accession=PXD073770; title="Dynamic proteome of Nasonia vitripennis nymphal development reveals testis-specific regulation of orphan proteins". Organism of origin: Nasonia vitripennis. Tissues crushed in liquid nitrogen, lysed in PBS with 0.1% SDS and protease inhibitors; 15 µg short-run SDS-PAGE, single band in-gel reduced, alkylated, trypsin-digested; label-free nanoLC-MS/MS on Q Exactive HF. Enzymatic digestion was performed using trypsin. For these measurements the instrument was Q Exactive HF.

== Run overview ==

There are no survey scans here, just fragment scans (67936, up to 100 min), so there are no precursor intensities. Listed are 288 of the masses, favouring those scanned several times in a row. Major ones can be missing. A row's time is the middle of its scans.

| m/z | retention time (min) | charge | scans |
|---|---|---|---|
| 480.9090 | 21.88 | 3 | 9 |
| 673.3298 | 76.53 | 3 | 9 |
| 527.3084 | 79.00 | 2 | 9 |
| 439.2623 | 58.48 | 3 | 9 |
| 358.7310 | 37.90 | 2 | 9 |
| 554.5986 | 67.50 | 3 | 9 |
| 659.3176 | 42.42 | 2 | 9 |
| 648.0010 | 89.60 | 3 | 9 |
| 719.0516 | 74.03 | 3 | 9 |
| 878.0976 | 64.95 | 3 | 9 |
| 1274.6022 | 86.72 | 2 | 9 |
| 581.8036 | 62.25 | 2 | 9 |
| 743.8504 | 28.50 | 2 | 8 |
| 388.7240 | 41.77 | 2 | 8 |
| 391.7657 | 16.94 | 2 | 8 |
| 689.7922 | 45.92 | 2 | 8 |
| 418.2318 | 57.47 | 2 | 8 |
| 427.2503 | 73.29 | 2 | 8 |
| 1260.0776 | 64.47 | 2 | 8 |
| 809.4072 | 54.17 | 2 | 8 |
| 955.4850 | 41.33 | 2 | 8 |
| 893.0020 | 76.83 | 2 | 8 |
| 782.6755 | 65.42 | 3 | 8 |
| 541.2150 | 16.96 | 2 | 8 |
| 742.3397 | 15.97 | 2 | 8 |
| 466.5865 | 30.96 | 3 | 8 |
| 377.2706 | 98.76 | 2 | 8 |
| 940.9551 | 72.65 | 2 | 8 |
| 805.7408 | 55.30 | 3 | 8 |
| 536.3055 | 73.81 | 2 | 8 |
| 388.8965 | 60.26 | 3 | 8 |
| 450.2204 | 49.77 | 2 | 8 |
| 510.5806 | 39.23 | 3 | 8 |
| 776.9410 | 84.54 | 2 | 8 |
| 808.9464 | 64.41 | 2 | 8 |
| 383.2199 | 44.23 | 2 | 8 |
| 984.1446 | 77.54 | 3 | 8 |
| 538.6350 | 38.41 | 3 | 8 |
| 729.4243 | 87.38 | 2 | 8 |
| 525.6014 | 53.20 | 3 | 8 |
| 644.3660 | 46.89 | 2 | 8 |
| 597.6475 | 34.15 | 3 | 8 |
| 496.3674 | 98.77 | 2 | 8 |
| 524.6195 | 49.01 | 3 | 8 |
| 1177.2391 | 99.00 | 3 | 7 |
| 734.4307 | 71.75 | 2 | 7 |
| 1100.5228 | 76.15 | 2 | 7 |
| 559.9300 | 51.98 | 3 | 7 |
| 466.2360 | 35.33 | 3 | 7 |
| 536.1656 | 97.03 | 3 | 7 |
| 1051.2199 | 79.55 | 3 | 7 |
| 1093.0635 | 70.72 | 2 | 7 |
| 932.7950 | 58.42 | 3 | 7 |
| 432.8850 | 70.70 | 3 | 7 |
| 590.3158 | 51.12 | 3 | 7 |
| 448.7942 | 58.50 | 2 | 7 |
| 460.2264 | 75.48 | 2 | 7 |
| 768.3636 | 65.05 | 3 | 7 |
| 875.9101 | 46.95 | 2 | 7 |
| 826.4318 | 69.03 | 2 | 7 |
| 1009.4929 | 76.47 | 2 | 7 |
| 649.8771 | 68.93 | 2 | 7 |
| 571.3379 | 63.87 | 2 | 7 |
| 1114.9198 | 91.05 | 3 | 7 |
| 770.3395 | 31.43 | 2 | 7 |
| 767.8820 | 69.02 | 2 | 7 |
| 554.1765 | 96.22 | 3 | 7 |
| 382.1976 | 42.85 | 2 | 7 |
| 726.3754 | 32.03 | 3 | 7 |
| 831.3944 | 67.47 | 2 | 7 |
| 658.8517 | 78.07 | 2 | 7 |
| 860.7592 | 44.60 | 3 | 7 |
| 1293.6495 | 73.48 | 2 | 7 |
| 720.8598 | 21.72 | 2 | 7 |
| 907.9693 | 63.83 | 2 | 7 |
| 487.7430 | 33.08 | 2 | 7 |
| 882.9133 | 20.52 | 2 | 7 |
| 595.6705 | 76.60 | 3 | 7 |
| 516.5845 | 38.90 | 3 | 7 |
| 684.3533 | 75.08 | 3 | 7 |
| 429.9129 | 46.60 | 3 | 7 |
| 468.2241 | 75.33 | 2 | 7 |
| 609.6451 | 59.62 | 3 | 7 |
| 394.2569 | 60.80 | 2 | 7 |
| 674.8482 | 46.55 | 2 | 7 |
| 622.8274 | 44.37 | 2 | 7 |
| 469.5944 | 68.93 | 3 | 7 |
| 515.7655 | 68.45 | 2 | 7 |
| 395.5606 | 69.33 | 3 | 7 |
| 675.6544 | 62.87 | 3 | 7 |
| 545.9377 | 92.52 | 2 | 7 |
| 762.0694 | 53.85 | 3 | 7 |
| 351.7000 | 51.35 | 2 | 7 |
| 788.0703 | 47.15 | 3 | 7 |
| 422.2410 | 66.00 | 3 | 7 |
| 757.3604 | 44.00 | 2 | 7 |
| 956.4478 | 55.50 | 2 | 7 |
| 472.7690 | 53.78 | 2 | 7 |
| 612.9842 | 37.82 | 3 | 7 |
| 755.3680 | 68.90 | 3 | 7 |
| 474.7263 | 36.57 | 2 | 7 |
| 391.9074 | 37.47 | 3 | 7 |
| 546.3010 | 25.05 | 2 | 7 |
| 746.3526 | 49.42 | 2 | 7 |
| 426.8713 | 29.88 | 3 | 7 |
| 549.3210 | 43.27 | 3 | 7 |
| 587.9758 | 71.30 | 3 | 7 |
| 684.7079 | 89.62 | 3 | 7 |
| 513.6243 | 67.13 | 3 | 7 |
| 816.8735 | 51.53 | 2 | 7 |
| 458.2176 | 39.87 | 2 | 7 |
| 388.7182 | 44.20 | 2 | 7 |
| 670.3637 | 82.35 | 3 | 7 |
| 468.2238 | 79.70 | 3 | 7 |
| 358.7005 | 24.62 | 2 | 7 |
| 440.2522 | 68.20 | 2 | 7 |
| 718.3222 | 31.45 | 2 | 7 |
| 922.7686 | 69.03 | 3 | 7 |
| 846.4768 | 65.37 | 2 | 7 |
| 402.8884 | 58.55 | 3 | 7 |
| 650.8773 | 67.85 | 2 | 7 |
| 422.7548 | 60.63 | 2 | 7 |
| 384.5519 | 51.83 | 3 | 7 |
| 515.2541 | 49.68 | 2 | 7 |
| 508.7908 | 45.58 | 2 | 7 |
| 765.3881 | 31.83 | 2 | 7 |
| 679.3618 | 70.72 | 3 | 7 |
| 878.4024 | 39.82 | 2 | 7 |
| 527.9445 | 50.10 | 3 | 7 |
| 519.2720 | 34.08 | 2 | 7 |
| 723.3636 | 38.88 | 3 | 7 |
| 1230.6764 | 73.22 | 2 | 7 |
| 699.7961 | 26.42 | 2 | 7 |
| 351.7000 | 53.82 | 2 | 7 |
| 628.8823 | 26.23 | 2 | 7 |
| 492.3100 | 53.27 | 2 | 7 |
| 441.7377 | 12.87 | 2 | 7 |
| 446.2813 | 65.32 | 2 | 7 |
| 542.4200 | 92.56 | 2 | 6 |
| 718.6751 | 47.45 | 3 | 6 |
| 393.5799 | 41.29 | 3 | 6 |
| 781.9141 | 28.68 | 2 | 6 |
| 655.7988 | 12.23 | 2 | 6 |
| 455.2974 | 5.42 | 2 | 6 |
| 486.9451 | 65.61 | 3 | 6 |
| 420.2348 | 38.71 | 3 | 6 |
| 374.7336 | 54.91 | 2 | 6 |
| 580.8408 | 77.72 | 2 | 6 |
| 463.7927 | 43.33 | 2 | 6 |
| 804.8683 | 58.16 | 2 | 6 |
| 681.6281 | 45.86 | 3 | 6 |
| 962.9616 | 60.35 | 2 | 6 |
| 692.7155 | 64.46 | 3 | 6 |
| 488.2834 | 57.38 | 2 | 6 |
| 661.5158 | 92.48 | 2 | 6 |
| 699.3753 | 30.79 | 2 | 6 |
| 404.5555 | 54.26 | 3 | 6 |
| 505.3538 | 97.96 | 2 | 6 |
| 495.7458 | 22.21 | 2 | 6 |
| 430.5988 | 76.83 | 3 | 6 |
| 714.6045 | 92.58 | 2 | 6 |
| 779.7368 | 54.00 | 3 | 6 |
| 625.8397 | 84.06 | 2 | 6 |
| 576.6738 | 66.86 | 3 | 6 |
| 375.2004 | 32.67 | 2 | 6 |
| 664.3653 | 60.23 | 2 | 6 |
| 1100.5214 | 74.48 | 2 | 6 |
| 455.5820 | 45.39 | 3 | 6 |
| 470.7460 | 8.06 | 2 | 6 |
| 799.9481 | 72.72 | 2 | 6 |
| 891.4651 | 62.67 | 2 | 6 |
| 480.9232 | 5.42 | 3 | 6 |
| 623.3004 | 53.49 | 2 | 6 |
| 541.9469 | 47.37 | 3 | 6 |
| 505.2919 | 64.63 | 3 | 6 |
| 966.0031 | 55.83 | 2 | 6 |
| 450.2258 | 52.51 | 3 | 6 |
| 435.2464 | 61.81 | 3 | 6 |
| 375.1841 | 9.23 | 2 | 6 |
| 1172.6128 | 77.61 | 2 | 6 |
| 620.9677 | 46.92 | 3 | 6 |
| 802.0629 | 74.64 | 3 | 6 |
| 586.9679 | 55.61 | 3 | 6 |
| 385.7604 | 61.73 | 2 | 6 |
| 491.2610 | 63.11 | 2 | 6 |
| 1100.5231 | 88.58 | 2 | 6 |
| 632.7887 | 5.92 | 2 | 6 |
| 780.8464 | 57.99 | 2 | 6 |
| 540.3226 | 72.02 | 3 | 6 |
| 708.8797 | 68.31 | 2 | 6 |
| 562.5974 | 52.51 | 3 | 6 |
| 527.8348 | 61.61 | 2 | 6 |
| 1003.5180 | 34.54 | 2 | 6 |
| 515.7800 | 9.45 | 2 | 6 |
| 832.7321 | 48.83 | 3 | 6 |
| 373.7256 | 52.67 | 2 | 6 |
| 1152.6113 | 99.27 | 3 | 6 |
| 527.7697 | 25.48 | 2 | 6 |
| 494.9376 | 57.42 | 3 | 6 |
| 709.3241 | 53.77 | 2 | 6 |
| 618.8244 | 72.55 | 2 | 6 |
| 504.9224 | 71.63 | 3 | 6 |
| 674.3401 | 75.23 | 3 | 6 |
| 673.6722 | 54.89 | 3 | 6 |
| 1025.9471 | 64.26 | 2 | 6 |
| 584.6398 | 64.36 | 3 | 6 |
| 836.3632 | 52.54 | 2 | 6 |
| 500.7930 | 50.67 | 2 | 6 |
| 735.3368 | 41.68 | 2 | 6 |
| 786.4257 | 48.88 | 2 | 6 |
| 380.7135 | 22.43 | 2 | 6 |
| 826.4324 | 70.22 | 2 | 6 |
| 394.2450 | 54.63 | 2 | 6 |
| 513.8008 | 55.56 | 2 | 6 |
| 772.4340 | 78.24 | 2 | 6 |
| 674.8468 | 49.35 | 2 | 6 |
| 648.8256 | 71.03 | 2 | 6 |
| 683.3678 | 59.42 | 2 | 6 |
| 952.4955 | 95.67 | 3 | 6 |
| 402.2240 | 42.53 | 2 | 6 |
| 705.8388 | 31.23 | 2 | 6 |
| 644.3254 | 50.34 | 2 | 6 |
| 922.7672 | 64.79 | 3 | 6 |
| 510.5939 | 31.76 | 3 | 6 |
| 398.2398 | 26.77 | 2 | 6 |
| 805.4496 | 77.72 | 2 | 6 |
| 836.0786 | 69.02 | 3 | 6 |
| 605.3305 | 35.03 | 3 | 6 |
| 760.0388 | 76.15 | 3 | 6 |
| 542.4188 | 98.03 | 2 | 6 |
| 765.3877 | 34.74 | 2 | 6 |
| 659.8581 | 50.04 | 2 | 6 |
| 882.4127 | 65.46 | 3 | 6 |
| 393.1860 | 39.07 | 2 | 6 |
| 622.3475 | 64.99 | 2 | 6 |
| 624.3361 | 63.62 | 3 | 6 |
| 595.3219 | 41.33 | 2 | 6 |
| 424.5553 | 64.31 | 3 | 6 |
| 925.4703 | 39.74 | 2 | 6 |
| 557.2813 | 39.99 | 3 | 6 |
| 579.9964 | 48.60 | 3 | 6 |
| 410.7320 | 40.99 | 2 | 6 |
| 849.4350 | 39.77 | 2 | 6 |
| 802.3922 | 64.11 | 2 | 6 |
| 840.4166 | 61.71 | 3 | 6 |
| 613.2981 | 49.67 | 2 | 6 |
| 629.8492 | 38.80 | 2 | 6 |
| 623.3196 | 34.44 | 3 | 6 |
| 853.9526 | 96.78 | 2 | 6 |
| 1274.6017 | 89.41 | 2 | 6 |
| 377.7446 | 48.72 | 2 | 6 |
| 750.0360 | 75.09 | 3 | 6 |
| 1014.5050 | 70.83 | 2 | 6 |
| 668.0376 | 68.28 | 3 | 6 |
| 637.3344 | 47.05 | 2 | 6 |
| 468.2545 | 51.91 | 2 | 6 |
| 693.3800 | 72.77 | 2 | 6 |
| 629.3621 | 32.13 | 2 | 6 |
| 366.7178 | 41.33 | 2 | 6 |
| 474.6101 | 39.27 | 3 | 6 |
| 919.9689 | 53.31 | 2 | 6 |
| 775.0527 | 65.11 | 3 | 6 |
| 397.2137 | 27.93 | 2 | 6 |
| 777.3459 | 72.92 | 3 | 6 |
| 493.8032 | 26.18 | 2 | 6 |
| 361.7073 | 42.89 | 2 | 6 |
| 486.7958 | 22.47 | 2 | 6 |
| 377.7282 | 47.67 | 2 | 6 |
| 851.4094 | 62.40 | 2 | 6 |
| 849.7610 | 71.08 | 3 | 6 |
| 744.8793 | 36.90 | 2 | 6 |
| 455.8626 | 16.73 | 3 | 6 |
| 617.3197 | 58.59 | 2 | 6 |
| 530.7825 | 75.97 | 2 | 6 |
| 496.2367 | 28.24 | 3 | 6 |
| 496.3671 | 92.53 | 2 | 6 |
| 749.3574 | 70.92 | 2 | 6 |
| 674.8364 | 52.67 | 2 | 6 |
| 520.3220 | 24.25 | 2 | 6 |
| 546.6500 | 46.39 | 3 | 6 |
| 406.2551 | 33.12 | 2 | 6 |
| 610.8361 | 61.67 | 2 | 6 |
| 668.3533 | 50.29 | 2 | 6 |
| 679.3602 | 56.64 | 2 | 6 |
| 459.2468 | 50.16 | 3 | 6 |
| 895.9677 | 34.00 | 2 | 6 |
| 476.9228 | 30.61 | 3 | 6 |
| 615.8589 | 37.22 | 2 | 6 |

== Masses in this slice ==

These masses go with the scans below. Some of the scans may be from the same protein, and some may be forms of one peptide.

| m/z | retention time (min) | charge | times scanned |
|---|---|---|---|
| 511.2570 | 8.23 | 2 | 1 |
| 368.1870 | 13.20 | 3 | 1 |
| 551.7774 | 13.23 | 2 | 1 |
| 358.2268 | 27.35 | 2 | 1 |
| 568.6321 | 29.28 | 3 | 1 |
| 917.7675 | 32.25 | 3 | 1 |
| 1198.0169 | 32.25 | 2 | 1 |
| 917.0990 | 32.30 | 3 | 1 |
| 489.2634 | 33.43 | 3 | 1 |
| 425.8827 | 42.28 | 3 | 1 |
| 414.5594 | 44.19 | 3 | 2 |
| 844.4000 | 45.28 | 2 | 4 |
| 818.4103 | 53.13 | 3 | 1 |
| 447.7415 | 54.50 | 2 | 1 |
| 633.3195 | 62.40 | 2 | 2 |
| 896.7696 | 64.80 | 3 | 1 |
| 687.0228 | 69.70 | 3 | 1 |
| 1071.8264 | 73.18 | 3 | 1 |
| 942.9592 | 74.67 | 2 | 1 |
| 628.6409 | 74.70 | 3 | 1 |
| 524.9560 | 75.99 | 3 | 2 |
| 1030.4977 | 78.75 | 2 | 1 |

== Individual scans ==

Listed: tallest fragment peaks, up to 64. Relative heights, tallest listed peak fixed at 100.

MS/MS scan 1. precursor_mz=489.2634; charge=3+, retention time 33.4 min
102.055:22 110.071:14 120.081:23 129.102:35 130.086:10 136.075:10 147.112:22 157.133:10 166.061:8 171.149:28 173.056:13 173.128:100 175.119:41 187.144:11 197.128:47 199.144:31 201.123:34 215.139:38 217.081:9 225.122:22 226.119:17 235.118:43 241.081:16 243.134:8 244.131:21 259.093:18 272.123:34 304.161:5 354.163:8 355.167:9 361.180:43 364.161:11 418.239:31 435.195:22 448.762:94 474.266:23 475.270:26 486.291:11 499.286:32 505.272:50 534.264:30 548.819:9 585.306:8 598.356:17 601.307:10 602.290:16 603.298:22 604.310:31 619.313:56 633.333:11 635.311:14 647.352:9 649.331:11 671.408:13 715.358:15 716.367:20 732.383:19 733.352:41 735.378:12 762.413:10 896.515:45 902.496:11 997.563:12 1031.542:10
Ranking:
- SIPHEAVLNSGSVR 0.99
Explained peaks: 175.119 y1+ +R | 418.239 y4+ +GSV | 505.272 y5+ +S | 619.313 y6+ +N | 902.496 y9+ +AVL | 1031.542 y10+ +E | 633.333 y12++ +PH | 201.123 b2+ +SI | 635.311 b6+ | 244.131 y5-H2O++ | 601.307 y6-H2O+ | 602.290 y6-NH3+ | 716.367 b7-H2O+ | 173.128 a2+ | 364.161 int. PHE | 435.195 int. PHEA | 534.264 int. PHEAV | 647.352 int. PHEAVL | 102.055 imm(E) | 110.071 imm(H)
Probable second peptide in the scan: DGVVVTPQGKPLEK (3+, m/z 489.61): 147.112 y1+ | 173.056 b2+ | 272.123 b3+ | 486.291 y4+ | 671.408 y6+ | 896.515 y8+ | 997.563 y9+

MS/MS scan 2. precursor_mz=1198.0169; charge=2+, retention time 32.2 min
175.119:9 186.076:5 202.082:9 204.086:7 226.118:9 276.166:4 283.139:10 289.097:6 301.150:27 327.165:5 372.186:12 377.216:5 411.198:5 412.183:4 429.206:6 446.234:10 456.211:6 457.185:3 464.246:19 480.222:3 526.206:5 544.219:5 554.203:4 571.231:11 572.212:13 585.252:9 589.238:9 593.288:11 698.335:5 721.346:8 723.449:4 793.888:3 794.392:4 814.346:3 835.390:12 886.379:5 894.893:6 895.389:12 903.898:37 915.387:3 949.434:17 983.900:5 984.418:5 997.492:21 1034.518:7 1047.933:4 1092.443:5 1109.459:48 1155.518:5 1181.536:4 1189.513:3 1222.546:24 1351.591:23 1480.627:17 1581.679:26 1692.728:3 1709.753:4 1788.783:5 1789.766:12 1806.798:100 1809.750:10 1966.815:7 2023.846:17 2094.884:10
Ranking:
- NSVAGC(cam)PQTEEIC(cam)NNQESTTR 0.99
Explained peaks: 175.119 y1+ +R | 276.166 y2+ +T | 377.216 y3+ +T | 464.246 y4+ +S | 593.288 y5+ +E | 721.346 y6+ +Q | 835.390 y7+ +N | 949.434 y8+ +N | 1109.459 y9+ +C(cam) | 1222.546 y10+ +I | 1351.591 y11+ +E | 1480.627 y12+ +E | 1581.679 y13+ +T | 1709.753 y14+ +Q | 1806.798 y15+ +P | 903.898 y15++ | 1966.815 y16+ +C(cam) | 983.900 y16++ | 2023.846 y17+ +G | 2094.884 y18+ +A | 1047.933 y18++ | 202.082 b2+ +NS | 301.150 b3+ +V | 372.186 b4+ +A | 429.206 b5+ +G | 589.238 b6+ +C(cam) | 814.346 b8+ +PQ | 915.387 b9+ +T | 446.234 y4-H2O+ | 1092.443 y9-NH3+ | 1692.728 y14-NH3+ | 1788.783 y15-H2O+ | 1789.766 y15-NH3+ | 894.893 y15-H2O++ | 895.389 y15-NH3++ | 283.139 b3-H2O+ | 411.198 b5-H2O+ | 412.183 b5-NH3+ | 571.231 b6-H2O+ | 572.212 b6-NH3+ | 1189.513 precursor-NH3++ | 226.118 int. PQ | 289.097 int. AGC(cam) | 327.165 int. PQT | 456.211 int. PQTE | 585.252 int. PQTEE | 698.335 int. PQTEEI

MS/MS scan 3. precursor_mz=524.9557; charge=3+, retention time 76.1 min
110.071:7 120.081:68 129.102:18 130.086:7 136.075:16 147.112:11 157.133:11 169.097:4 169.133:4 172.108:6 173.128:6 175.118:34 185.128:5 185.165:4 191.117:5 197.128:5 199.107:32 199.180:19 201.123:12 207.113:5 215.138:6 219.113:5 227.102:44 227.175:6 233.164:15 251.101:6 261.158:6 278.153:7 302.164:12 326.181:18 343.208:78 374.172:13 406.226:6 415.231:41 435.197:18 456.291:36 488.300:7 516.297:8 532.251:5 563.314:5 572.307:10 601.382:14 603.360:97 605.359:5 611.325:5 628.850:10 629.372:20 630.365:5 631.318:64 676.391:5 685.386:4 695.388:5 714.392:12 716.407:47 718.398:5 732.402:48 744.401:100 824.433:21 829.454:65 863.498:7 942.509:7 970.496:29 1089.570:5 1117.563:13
Ranking:
- DYRPVLPEFLPAR 0.99
Explained peaks: 175.118 y1+ +R | 343.208 y3+ +PA | 172.108 y3++ | 456.291 y4+ +L | 603.360 y5+ +F | 732.402 y6+ +E | 829.454 y7+ +P | 415.231 y7++ | 435.197 b3+ +DYR | 532.251 b4+ +P | 631.318 b5+ +V | 744.401 b6+ +L | 970.496 b8+ +PE | 1117.563 b9+ +F | 326.181 y3-NH3+ | 714.392 y6-H2O+ | 406.226 y7-H2O++ | 824.433 b7-NH3+ | 251.101 a2+ | 716.407 a6+ | 1089.570 a9+ | 169.097 int. PA | 169.133 int. PV-CO | 197.128 int. PV | 199.107 int. PE-CO | 227.102 int. PE | 233.164 int. FL-CO | 261.158 int. FL | 374.172 int. PEF | 120.081 imm(F) | 136.075 imm(Y)

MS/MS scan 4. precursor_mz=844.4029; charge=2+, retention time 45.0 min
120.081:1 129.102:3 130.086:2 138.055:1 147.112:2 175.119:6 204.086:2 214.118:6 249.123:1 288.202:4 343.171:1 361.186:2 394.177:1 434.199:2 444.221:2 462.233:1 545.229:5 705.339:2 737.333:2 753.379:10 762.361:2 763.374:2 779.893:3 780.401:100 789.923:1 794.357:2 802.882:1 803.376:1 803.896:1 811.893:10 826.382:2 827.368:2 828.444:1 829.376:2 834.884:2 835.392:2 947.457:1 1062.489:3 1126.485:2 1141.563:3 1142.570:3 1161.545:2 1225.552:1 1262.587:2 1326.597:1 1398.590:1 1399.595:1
Ranking:
- RADSDPNAPPFDDLR via the M+2 peak 0.75
- another sequence or form 0.25
Explained peaks: 175.119 y1+ +R | 288.202 y2+ +L | 1141.563 y10+ | 343.171 b3+ +RAD | 545.229 b5+ +SD | 827.368 b8+ +PNA | 1398.590 b13+ | 1326.597 y12-NH3+ | 834.884 precursor-NH3++ | 120.081 imm(F) | 835.392 precursor-NH3++ isotope | 1142.570 y10+ isotope | 1399.595 b13+ isotope

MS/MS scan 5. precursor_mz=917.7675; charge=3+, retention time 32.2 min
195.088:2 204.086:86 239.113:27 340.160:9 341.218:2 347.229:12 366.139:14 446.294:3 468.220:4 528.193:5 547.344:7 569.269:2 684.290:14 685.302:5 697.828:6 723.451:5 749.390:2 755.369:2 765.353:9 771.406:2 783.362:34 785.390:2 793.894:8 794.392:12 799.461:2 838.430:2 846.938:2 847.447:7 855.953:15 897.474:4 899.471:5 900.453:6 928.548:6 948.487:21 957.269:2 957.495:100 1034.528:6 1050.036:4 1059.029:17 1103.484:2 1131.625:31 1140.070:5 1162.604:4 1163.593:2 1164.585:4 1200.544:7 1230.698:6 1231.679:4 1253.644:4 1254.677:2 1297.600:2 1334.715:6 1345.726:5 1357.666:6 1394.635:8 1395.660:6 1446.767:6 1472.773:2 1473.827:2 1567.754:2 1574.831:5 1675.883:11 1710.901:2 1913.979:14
Ranking:
- THTQTDVPAN(HexNAc2Hex3Fuc1)VTVTVK via the M+2 peak 0.90
Explained peaks: 347.229 y3+ +TVK | 446.294 y4+ +V | 547.344 y5+ +T | 928.548 y9+ | 1472.773 y14+ | 239.113 b2+ +TH | 340.160 b3+ +T | 468.220 b4+ +Q | 569.269 b5+ +T | 684.290 b6+ +D | 783.362 b7+ +V | 765.353 b7-H2O+ | 755.369 a7+ | 204.086 HexNAc oxonium | 366.139 HexHexNAc oxonium | 528.193 Hex2HexNAc oxonium | 855.953 Y0++ | 957.495 Y1++ | 1059.029 Y2++ | 1140.070 Y3++ | 1710.901 Y0+ | 1913.979 Y1+

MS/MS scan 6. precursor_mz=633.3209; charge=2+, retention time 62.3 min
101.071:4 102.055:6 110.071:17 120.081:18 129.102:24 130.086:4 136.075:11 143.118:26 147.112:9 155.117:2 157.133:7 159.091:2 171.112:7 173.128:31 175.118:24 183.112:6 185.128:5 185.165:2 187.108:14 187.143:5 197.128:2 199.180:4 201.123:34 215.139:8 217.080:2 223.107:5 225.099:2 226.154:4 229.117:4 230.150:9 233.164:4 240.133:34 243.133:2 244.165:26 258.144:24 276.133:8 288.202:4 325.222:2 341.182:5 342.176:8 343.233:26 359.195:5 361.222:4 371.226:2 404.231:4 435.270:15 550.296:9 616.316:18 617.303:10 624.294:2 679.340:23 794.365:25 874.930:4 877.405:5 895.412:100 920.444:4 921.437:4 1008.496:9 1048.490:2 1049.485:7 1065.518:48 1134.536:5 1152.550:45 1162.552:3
Ranking:
- ISGITDEDFIR 0.99
Explained peaks: 175.118 y1+ +R | 288.202 y2+ +I | 435.270 y3+ +F | 550.296 y4+ +D | 679.340 y5+ +E | 794.365 y6+ +D | 895.412 y7+ +T | 1008.496 y8+ +I | 1065.518 y9+ +G | 1152.550 y10+ +S | 201.123 b2+ +IS | 258.144 b3+ +G | 371.226 b4+ +I | 877.405 y7-H2O+ | 1048.490 y9-NH3+ | 1134.536 y10-H2O+ | 183.112 b2-H2O+ | 240.133 b3-H2O+ | 173.128 a2+ | 230.150 a3+ | 343.233 a4+ | 143.118 int. GI-CO | 171.112 int. GI | 187.143 int. IT-CO | 197.128 int. IT-H2O | 215.139 int. IT | 217.080 int. TD | 102.055 imm(E) | 120.081 imm(F)

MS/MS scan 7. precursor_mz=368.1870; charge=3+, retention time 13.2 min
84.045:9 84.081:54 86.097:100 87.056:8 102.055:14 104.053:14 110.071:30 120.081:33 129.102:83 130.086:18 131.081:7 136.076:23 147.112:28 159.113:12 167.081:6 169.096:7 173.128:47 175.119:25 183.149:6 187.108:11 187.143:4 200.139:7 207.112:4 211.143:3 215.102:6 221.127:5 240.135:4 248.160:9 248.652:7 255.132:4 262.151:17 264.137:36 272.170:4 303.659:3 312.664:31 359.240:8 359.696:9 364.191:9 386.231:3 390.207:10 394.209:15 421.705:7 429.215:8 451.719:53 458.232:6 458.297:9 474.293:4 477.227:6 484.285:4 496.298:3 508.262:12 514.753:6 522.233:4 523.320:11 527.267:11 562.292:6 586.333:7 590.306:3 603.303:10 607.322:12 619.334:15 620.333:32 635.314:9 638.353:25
Ranking:
- SLDREETPR 0.98
Explained peaks: 175.119 y1+ +R | 272.170 y2+ +P | 394.209 y6++ | 451.719 y7++ +D | 508.262 y8++ +L | 173.128 a2+ | 84.045 imm(E-H2O) | 86.097 imm(L/I) | 102.055 imm(E)

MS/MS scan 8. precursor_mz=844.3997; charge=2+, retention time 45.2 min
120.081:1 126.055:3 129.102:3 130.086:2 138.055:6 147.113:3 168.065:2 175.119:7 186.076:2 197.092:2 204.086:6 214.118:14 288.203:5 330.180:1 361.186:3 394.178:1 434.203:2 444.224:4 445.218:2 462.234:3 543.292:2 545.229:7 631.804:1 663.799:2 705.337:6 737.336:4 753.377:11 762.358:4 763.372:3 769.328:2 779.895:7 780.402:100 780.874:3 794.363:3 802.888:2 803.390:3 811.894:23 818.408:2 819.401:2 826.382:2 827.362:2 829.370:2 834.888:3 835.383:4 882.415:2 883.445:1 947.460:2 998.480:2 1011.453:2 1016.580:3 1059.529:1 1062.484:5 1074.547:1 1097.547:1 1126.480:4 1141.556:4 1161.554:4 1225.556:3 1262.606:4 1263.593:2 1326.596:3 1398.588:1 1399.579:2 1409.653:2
Ranking:
- RADSDPNAPPFDDLR via the M+2 peak 0.45
- another sequence or form 0.55
Explained peaks: 175.119 y1+ +R | 288.203 y2+ +L | 1141.556 y10+ | 545.229 b5+ | 827.362 b8+ +PNA | 1398.588 b13+ | 1326.596 y12-NH3+ | 663.799 y12-NH3++ | 834.888 precursor-NH3++ | 120.081 imm(F) | 835.383 precursor-NH3++ isotope | 1399.579 b13+ isotope

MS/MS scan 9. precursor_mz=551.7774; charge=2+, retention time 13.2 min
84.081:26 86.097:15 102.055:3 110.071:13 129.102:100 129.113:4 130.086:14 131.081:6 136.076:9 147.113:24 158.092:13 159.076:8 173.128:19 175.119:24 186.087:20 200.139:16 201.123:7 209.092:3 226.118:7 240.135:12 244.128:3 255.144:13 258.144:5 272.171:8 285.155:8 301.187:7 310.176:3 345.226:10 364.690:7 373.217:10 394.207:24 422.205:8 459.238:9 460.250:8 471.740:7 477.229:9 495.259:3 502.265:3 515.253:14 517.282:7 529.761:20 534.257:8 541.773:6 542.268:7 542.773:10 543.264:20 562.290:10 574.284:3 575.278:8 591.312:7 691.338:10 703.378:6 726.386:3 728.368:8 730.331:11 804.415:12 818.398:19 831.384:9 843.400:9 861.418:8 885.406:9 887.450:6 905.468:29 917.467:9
The same neutral mass as scan 7, at another charge and at about the same time. Shared peaks include scan 7's y1+, y2+ and y6++.
Ranking:
- SLDREETPR 0.99
Explained peaks: 175.119 y1+ +R | 272.171 y2+ +P | 373.217 y3+ +T | 502.265 y4+ +E | 394.207 y6++ +RE | 201.123 b2+ +SL | 730.331 b6+ | 831.384 b7+ +T | 158.092 y1-NH3+ | 255.144 y2-NH3+ | 885.406 y7-NH3+ | 173.128 a2+ | 542.773 precursor-H2O++ | 543.264 precursor-NH3++ | 86.097 imm(L/I) | 102.055 imm(E) | 129.113 imm(R)

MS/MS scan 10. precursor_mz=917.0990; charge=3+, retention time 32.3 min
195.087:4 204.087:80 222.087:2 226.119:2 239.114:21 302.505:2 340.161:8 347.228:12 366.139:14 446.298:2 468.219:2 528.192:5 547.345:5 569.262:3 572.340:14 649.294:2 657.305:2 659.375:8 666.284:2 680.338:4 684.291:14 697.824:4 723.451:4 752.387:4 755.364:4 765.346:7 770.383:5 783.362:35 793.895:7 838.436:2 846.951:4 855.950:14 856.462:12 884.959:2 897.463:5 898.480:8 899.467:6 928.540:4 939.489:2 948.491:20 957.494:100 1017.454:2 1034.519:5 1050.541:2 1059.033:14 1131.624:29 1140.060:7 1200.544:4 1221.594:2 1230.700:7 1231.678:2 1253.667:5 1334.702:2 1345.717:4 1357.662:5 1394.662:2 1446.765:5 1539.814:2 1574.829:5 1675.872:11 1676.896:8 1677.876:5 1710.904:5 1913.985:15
Ranking:
- THTQTDVPANVTVTVK plus an N-glycan near 1038 Da; its composition is open 0.90
Explained peaks: 347.228 y3+ +TVK | 446.298 y4+ +V | 547.345 y5+ +T | 928.540 y9+ | 239.114 b2+ +TH | 340.161 b3+ +T | 468.219 b4+ +Q | 569.262 b5+ +T | 684.291 b6+ +D | 783.362 b7+ +V | 666.284 b6-H2O+ | 765.346 b7-H2O+ | 755.364 a7+ | 204.087 HexNAc oxonium | 366.139 HexHexNAc oxonium | 528.192 Hex2HexNAc oxonium | 855.950 Y0++ | 957.494 Y1++ | 1059.033 Y2++ | 1140.060 Y3++ | 1710.904 Y0+ | 1913.985 Y1+

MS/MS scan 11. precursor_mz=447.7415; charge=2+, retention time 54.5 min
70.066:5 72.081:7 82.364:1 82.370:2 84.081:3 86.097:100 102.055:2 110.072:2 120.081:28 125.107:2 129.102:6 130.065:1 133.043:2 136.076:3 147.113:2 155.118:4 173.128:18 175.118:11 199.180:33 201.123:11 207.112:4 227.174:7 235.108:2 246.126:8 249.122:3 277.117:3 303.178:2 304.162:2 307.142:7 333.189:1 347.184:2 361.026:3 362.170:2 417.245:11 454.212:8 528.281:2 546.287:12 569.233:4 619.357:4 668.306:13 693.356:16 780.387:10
Ranking:
- LIVDFC(cam)K 0.90
Explained peaks: 147.113 y1+ +K | 307.142 y2+ +C(cam) | 454.212 y3+ +F | 569.233 y4+ +D | 668.306 y5+ +V | 227.174 b2+ +LI | 129.102 y1-H2O+ | 199.180 a2+ | 362.170 int. VDF | 72.081 imm(V) | 84.081 imm(K-NH3) | 86.097 imm(L/I) | 120.081 imm(F) | 133.043 imm(C(cam))
Probable second peptide in the scan: LSFELER (2+, m/z 447.24): 175.118 y1+ | 201.123 b2+ | 304.162 y2+ | 417.245 y3+ | 546.287 y4+ | 693.356 y5+ | 780.387 y6+

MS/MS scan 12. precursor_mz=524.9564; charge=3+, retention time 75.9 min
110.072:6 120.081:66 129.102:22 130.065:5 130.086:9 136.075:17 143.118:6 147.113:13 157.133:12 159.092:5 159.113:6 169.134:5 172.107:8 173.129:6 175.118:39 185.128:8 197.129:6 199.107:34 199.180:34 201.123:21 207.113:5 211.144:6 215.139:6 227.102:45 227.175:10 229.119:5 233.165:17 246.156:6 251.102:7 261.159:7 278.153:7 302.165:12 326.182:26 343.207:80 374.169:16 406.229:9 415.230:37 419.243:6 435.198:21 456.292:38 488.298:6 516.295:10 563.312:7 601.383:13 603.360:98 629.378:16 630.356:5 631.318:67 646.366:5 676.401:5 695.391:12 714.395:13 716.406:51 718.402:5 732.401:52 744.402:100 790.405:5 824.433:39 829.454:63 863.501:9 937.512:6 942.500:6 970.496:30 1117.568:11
The same precursor as scan 3 and at about the same time. The peaks in common include that scan's y1+, y3+, y3++, y4+, y5+, y6+, y7+ and y7++.
Ranking:
- DYRPVLPEFLPAR 0.99
Explained peaks: 175.118 y1+ +R | 246.156 y2+ +A | 343.207 y3+ +P | 172.107 y3++ | 456.292 y4+ +L | 603.360 y5+ +F | 732.401 y6+ +E | 829.454 y7+ +P | 415.230 y7++ | 435.198 b3+ +DYR | 631.318 b5+ +PV | 744.402 b6+ +L | 970.496 b8+ +PE | 1117.568 b9+ +F | 326.182 y3-NH3+ | 714.395 y6-H2O+ | 406.229 y7-H2O++ | 824.433 b7-NH3+ | 251.102 a2+ | 716.406 a6+ | 942.500 a8+ | 169.134 int. PV-CO | 197.129 int. PV | 199.107 int. PE-CO | 211.144 int. LP | 227.102 int. PE | 233.165 int. FL-CO | 261.159 int. FL | 374.169 int. PEF | 516.295 int. YRPV | 120.081 imm(F) | 136.075 imm(Y)

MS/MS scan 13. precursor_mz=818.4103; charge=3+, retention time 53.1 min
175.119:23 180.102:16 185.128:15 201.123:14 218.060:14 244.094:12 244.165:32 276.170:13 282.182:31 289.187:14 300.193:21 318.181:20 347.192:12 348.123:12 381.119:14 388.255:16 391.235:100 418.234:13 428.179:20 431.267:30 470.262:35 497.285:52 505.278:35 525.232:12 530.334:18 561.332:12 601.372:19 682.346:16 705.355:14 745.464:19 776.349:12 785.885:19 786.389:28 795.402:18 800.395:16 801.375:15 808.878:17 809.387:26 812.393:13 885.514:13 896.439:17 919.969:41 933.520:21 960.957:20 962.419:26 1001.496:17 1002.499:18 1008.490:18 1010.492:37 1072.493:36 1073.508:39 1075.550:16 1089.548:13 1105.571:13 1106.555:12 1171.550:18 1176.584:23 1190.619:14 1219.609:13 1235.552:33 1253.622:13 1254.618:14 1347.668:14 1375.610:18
Ranking:
- ASFKVESDNKGANGDGMAIVSSLR 0.90
Explained peaks: 175.119 y1+ +R | 561.332 y5+ | 745.464 y7+ +AI | 933.520 y9+ +GM | 1105.571 y11+ +GD | 1219.609 y12+ +N | 1347.668 y14+ +GA | 795.402 y16++ +NK | 896.439 y18++ +SD | 960.957 y19++ +E | 1010.492 y20++ +V | 1106.555 b10+ | 1001.496 y20-H2O++ | 812.393 precursor-H2O+++ | 282.182 int. IVS-H2O | 300.193 int. IVS

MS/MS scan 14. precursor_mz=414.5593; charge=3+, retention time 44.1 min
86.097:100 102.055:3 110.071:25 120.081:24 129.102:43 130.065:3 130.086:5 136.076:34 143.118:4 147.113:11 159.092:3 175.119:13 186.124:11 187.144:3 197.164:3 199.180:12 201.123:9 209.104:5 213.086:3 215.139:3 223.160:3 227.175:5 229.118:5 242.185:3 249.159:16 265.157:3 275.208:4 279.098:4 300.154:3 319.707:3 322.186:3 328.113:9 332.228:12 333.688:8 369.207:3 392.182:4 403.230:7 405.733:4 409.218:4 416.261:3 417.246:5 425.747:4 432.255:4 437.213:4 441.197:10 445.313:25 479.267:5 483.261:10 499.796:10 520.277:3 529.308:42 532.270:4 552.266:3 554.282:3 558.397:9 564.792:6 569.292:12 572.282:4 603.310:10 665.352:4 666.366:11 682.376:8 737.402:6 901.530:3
Ranking:
- LYDLAHPGLSR 0.99
Explained peaks: 175.119 y1+ +R | 432.255 y4+ +GLS | 529.308 y5+ +P | 265.157 y5++ | 666.366 y6+ +H | 333.688 y6++ | 737.402 y7+ +A | 369.207 y7++ | 425.747 y8++ +L | 483.261 y9++ +D | 564.792 y10++ +Y | 392.182 b3+ +LYD | 249.159 a2+ | 201.123 int. LS | 209.104 int. AH | 229.118 int. DL | 279.098 int. YD | 300.154 int. DLA | 322.186 int. LAH | 437.213 int. DLAH | 86.097 imm(L/I) | 110.071 imm(H) | 136.076 imm(Y)
Probable second peptide in the scan: KLPDDLLLGKK (3+, m/z 413.93): 147.113 y1+ | 242.185 b2+ | 275.208 y2+ | 332.228 y3+ | 445.313 y4+ | 558.397 y5+ | 569.292 b5+ | 682.376 b6+ | 901.530 y8+

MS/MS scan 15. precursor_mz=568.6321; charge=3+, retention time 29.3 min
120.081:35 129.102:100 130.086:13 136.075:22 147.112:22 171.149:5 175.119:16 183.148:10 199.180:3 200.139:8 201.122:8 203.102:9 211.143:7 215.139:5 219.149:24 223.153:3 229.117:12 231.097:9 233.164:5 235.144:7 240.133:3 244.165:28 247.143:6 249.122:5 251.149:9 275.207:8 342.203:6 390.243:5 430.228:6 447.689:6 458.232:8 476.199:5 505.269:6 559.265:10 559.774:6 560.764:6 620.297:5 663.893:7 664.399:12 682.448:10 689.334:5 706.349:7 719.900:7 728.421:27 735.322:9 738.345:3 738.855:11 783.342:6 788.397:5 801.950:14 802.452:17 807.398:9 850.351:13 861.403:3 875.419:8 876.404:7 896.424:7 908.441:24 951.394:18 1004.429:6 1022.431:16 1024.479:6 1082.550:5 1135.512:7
Ranking:
- KVVEILATDDDDRSK 0.99
Explained peaks: 147.112 y1+ +K | 390.243 y3+ +RS | 505.269 y4+ +D | 620.297 y5+ +D | 735.322 y6+ +D | 850.351 y7+ +D | 951.394 y8+ +T | 476.199 y8++ | 1022.431 y9+ +A | 1135.512 y10+ +L | 689.334 y12++ +EI | 738.855 y13++ +V | 788.397 y14++ +V | 682.448 b6+ | 129.102 y1-H2O+ | 130.086 y1-NH3+ | 1004.429 y9-H2O+ | 559.265 y10-H2O++ | 211.143 b2-NH3+ | 342.203 int. VEI

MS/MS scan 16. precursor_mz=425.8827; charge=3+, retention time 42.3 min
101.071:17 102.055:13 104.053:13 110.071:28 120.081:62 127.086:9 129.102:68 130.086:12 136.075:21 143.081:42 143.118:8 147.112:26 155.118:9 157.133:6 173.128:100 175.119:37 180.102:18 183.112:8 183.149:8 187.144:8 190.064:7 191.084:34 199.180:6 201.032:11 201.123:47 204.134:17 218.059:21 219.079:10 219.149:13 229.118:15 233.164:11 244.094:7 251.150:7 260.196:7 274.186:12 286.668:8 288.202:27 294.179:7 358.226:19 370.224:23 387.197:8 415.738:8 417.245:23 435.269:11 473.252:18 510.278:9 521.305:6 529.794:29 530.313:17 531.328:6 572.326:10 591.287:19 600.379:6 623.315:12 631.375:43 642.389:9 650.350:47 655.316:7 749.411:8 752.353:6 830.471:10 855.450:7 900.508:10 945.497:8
Ranking:
- GC(cam)LDDIRLEGK 0.90
Explained peaks: 147.112 y1+ +K | 204.134 y2+ +G | 358.226 y6++ | 830.471 y7+ +D | 415.738 y7++ | 945.497 y8+ +D | 473.252 y8++ | 529.794 y9++ +L | 218.059 b2+ +GC(cam) | 129.102 y1-H2O+ | 130.086 y1-NH3+ | 190.064 a2+ | 102.055 imm(E)

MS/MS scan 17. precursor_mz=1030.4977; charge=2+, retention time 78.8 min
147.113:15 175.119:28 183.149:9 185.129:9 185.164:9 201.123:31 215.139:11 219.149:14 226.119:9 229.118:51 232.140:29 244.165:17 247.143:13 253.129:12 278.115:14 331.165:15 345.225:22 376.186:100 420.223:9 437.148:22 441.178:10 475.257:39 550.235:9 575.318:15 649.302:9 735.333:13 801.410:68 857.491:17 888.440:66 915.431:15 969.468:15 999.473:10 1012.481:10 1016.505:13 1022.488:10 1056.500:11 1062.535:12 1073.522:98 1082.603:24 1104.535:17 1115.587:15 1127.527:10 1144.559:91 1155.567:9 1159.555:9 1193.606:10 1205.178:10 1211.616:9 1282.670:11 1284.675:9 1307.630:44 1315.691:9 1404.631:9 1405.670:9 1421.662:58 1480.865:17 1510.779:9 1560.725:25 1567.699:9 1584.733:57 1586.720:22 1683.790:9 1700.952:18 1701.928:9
Ranking:
- DIFVYNYAGQSPETEIGR via the M+1 peak 0.99
Explained peaks: 175.119 y1+ +R | 232.140 y2+ +G | 345.225 y3+ +I | 575.318 y5+ +TE | 801.410 y7+ +PE | 888.440 y8+ +S | 1016.505 y9+ +Q | 1073.522 y10+ +G | 1144.559 y11+ +A | 1307.630 y12+ +Y | 1421.662 y13+ +N | 1584.733 y14+ +Y | 1683.790 y15+ +V | 229.118 b2+ +DI | 376.186 b3+ +F | 475.257 b4+ +V | 915.431 b7+ +YNY | 999.473 y9-NH3+ | 1056.500 y10-NH3+ | 1127.527 y11-NH3+ | 1404.631 y13-NH3+ | 735.333 b6-NH3+ | 1567.699 b14-H2O+ | 201.123 a2+ | 219.149 int. FV-CO | 247.143 int. FV | 278.115 int. YN | 441.178 int. YNY

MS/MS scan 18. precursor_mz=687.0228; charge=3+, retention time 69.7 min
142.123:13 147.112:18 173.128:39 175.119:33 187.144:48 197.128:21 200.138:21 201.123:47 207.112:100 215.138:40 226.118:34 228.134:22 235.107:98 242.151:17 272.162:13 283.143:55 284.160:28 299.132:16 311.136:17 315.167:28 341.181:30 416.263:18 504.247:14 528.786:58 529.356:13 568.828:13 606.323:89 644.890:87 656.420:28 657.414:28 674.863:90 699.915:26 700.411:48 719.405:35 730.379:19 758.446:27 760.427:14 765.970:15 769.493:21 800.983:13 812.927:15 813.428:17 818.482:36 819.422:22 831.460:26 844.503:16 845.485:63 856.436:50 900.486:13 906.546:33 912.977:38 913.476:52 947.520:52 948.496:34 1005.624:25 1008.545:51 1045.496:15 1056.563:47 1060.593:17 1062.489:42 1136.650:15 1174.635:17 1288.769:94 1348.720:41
Ranking:
- YALSFEPDKYSTQIQLR 0.99
Explained peaks: 175.119 y1+ +R | 416.263 y3+ +QL | 657.414 y5+ +QI | 758.446 y6+ +T | 845.485 y7+ +S | 1008.545 y8+ +Y | 1136.650 y9+ +K | 568.828 y9++ | 1348.720 y11+ +PD | 674.863 y11++ | 812.927 y13++ +FE | 856.436 y14++ +S | 912.977 y15++ +L | 948.496 y16++ +A | 235.107 b2+ +YA | 730.379 y12-H2O++ | 207.112 a2+ | 272.162 int. ALS | 341.181 int. PDK | 504.247 int. PDKY | 813.428 y13++ isotope | 913.476 y15++ isotope
Probable second peptide in the scan: LTSASALQPSVVHITGPLIR (3+, m/z 687.40): 215.138 b2+ | 769.493 y7+ | 906.546 y8+ | 1005.624 y9+ | 1288.769 y12+

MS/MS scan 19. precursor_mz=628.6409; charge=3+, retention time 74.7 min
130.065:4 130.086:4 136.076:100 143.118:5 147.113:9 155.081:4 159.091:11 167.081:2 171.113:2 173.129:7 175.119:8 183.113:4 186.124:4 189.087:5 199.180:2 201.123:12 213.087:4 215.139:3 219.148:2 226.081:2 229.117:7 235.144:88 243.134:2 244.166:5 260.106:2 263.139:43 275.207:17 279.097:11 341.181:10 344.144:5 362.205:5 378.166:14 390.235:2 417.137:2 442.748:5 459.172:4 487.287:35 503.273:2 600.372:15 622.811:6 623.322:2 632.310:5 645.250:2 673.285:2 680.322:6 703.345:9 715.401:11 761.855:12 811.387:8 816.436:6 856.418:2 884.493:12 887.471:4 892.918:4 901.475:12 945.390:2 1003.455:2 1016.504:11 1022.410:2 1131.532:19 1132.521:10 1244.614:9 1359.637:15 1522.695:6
Ranking:
- VYVYDLDDWDLPDKK 0.99
Explained peaks: 147.113 y1+ +K | 275.207 y2+ +K | 390.235 y3+ +D | 487.287 y4+ +P | 600.372 y5+ +L | 715.401 y6+ +D | 901.475 y7+ +W | 1016.504 y8+ +D | 1131.532 y9+ +D | 1244.614 y10+ +L | 622.811 y10++ | 1359.637 y11+ +D | 680.322 y11++ | 1522.695 y12+ +Y | 761.855 y12++ | 811.387 y13++ +V | 892.918 y14++ +Y | 263.139 b2+ +VY | 362.205 b3+ +V | 130.086 y1-NH3+ | 235.144 a2+ | 201.123 int. DL-CO | 213.087 int. PD | 229.117 int. DL | 279.097 int. YD | 341.181 int. PDK | 344.144 int. DLD | 378.166 int. VYD | 417.137 int. DDW | 459.172 int. DLDD | 136.076 imm(Y) | 159.091 imm(W)

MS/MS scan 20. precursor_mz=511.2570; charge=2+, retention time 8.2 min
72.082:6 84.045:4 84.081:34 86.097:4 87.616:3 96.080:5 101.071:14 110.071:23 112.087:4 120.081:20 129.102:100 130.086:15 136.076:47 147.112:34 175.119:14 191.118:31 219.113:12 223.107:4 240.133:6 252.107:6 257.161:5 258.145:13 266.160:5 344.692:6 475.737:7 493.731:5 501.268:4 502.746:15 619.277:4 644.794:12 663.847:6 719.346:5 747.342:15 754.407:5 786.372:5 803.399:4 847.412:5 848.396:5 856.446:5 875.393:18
Ranking:
- AFDREQQK 0.95
Explained peaks: 147.112 y1+ +K | 344.692 y5++ | 803.399 y6+ +D | 475.737 y7++ +F | 219.113 b2+ +AF | 619.277 b5+ +DRE | 747.342 b6+ +Q | 875.393 b7+ +Q | 129.102 y1-H2O+ | 130.086 y1-NH3+ | 257.161 y2-H2O+ | 258.145 y2-NH3+ | 786.372 y6-NH3+ | 191.118 a2+ | 719.346 a6+ | 502.746 precursor-NH3++ | 84.045 imm(E-H2O) | 84.081 imm(K-NH3) | 101.071 imm(Q) | 112.087 imm(R-NH3) | 120.081 imm(F)

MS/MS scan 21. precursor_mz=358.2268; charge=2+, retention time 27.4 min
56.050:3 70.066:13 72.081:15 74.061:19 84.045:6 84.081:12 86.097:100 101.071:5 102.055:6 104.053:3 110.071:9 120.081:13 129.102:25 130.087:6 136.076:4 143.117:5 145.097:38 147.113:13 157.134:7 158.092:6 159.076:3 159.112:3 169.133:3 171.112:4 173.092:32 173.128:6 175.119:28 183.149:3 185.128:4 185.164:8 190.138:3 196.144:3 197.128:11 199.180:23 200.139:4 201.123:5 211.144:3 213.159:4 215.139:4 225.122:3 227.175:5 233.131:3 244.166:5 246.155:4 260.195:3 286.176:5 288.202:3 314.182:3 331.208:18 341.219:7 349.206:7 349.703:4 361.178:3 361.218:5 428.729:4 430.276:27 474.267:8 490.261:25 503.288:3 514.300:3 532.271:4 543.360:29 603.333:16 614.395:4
Ranking:
- TALVGVR 0.98
Explained peaks: 175.119 y1+ +R | 331.208 y3+ +GV | 430.276 y4+ +V | 543.360 y5+ +L | 614.395 y6+ +A | 173.092 b2+ +TA | 286.176 b3+ +L | 158.092 y1-NH3+ | 314.182 y3-NH3+ | 74.061 a1+ | 145.097 a2+ | 157.134 int. AL-CO | 185.128 int. AL | 185.164 int. LV-CO | 213.159 int. LV | 341.219 int. ALVG | 72.081 imm(V) | 86.097 imm(L/I)

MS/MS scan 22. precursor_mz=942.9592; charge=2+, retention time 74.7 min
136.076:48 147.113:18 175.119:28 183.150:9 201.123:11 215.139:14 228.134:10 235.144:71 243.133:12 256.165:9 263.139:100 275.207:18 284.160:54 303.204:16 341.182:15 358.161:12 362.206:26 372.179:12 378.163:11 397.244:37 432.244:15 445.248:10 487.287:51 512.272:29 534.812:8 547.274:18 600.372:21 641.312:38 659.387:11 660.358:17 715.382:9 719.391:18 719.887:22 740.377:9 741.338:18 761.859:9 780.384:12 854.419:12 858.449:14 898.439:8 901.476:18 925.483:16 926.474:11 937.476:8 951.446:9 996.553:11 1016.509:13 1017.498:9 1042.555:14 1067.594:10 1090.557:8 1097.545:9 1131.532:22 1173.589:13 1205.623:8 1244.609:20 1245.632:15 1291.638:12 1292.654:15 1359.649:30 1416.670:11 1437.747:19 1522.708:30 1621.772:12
Ranking:
- VYVYDLDDWDLPDKK via the M+1 peak 0.99
Explained peaks: 147.113 y1+ +K | 275.207 y2+ +K | 487.287 y4+ +PD | 600.372 y5+ +L | 901.476 y7+ +WD | 1016.509 y8+ +D | 1131.532 y9+ +D | 1244.609 y10+ +L | 1359.649 y11+ +D | 1522.708 y12+ +Y | 761.859 y12++ | 1621.772 y13+ +V | 263.139 b2+ +VY | 362.206 b3+ +V | 235.144 a2+ | 341.182 int. PDK | 378.163 int. VYD | 136.076 imm(Y)

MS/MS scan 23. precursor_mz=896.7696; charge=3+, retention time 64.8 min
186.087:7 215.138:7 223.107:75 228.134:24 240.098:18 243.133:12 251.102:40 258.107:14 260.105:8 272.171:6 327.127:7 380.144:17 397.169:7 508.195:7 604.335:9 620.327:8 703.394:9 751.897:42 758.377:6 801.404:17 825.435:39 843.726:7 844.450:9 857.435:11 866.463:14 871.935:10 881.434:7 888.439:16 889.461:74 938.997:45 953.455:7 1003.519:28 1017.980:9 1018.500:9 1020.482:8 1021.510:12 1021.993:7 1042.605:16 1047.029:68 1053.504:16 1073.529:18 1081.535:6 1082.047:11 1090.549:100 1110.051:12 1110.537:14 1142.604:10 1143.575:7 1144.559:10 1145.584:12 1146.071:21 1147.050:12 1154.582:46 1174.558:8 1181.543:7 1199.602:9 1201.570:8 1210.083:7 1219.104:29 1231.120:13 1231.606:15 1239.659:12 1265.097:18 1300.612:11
Ranking:
- SYEQSSEVQFGC(cam)SRPGYILINPR via the M+1 peak 0.90
Explained peaks: 272.171 y2+ +PR | 1042.605 y9+ | 751.897 y13++ | 825.435 y14++ +F | 889.461 y15++ +Q | 938.997 y16++ +V | 1003.519 y17++ +E | 1047.029 y18++ +S | 1090.549 y19++ +S | 1154.582 y20++ +Q | 1219.104 y21++ +E | 1300.612 y22++ +Y | 251.102 b2+ +SY | 380.144 b3+ +E | 508.195 b4+ +Q | 1081.535 y19-H2O++ | 1082.047 y19-NH3++ | 1145.584 y20-H2O++ | 1146.071 y20-NH3++ | 1210.083 y21-H2O++ | 223.107 a2+ | 228.134 int. VQ | 240.098 int. EQ-H2O | 258.107 int. EQ

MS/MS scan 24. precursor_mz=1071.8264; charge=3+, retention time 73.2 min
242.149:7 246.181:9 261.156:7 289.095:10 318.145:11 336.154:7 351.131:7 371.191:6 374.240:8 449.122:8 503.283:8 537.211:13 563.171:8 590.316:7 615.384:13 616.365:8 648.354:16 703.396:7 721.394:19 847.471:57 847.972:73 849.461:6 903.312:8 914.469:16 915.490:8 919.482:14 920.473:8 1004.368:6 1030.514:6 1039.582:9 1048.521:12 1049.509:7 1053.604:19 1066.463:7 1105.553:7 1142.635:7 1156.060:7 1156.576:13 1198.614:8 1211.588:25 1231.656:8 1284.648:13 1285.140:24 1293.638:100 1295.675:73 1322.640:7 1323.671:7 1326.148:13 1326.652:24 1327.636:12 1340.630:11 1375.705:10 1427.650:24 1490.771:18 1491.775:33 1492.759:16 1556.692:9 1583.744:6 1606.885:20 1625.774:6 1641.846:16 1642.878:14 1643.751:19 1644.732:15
Ranking:
- C(cam)QC(cam)NPGWTGPGC(cam)MTPTIPTTFKPQSYVK 0.90
Explained peaks: 246.181 y2+ +VK | 721.394 y6+ | 1295.675 y11+ | 648.354 y11++ | 1606.885 y14+ +PTI | 1105.553 y20++ | 1156.060 y21++ +T | 1326.148 y24++ +PGW | 289.095 b2+ +C(cam)Q | 449.122 b3+ +C(cam) | 563.171 b4+ +N | 903.312 b7+ +PGW | 1004.368 b8+ +T | 1326.652 y24++ isotope

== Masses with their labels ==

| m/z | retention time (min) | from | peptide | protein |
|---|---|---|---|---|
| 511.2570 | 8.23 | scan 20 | AFDREQQK | Neural-cadherin (A0A7M7PZZ6) |
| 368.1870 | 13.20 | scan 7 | SLDREETPR | Neural-cadherin (A0A7M7PZZ6) |
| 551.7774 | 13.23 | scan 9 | SLDREETPR | Neural-cadherin (A0A7M7PZZ6) |
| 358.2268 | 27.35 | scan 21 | TALVGVR | Neural-cadherin (A0A7M7PZZ6) |
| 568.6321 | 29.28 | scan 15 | KVVEILATDDDDRSK | Neural-cadherin (A0A7M7PZZ6) |
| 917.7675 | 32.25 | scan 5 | THTQTDVPAN(HexNAc2Hex3Fuc1)VTVTVK via the M+2 peak | Neural-cadherin (A0A7M7PZZ6) |
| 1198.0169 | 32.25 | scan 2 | NSVAGC(cam)PQTEEIC(cam)NNQESTTR | Neural-cadherin (A0A7M7PZZ6) |
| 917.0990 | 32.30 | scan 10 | THTQTDVPANVTVTVK with an N-glycan of about 1038 Da, composition not settled | Neural-cadherin (A0A7M7PZZ6) |
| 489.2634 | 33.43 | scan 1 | SIPHEAVLNSGSVR | Neural-cadherin (A0A7M7PZZ6) |
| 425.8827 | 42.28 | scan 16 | GC(cam)LDDIRLEGK | Neural-cadherin (A0A7M7PZZ6) |
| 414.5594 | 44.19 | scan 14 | LYDLAHPGLSR | Neural-cadherin (A0A7M7PZZ6) |
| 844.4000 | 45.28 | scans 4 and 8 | RADSDPNAPPFDDLR via the M+2 peak (uncertain) | Neural-cadherin (A0A7M7PZZ6), if the peptide is right |
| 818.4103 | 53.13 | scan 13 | ASFKVESDNKGANGDGMAIVSSLR | Neural-cadherin (A0A7M7PZZ6) |
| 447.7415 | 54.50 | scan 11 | LIVDFC(cam)K | Neural-cadherin (A0A7M7PZZ6) |
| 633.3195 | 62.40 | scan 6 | ISGITDEDFIR | Neural-cadherin (A0A7M7PZZ6) |
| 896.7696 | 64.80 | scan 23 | SYEQSSEVQFGC(cam)SRPGYILINPR via the M+1 peak | - |
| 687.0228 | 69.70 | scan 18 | YALSFEPDKYSTQIQLR | Neural-cadherin (A0A7M7PZZ6) |
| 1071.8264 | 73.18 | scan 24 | C(cam)QC(cam)NPGWTGPGC(cam)MTPTIPTTFKPQSYVK | Neural-cadherin (A0A7M7PZZ6) |
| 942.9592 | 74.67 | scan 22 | VYVYDLDDWDLPDKK via the M+1 peak | Neural-cadherin (A0A7M7PZZ6) |
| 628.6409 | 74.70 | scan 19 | VYVYDLDDWDLPDKK | Neural-cadherin (A0A7M7PZZ6) |
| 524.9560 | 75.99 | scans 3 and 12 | DYRPVLPEFLPAR | Neural-cadherin (A0A7M7PZZ6) |
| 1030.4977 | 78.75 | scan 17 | DIFVYNYAGQSPETEIGR via the M+1 peak | Neural-cadherin (A0A7M7PZZ6) |

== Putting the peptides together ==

- Scans 1, 2, 3, 5, 6, 7, 9, 10, 11, 12, 13, 14, 15, 16, 17, 18, 19, 20, 21, 22 and 24: 17 peptides of Neural-cadherin (A0A7M7PZZ6). These scans cover residues 1900-1908, 1946-1973, 1993-2024, 2064-2096, 2137-2177, 2297-2303, 2462-2468, 2546-2577, 2593-2637 and 2763-2773 of its 3067 residues. Scans 4 and 8 may belong here too.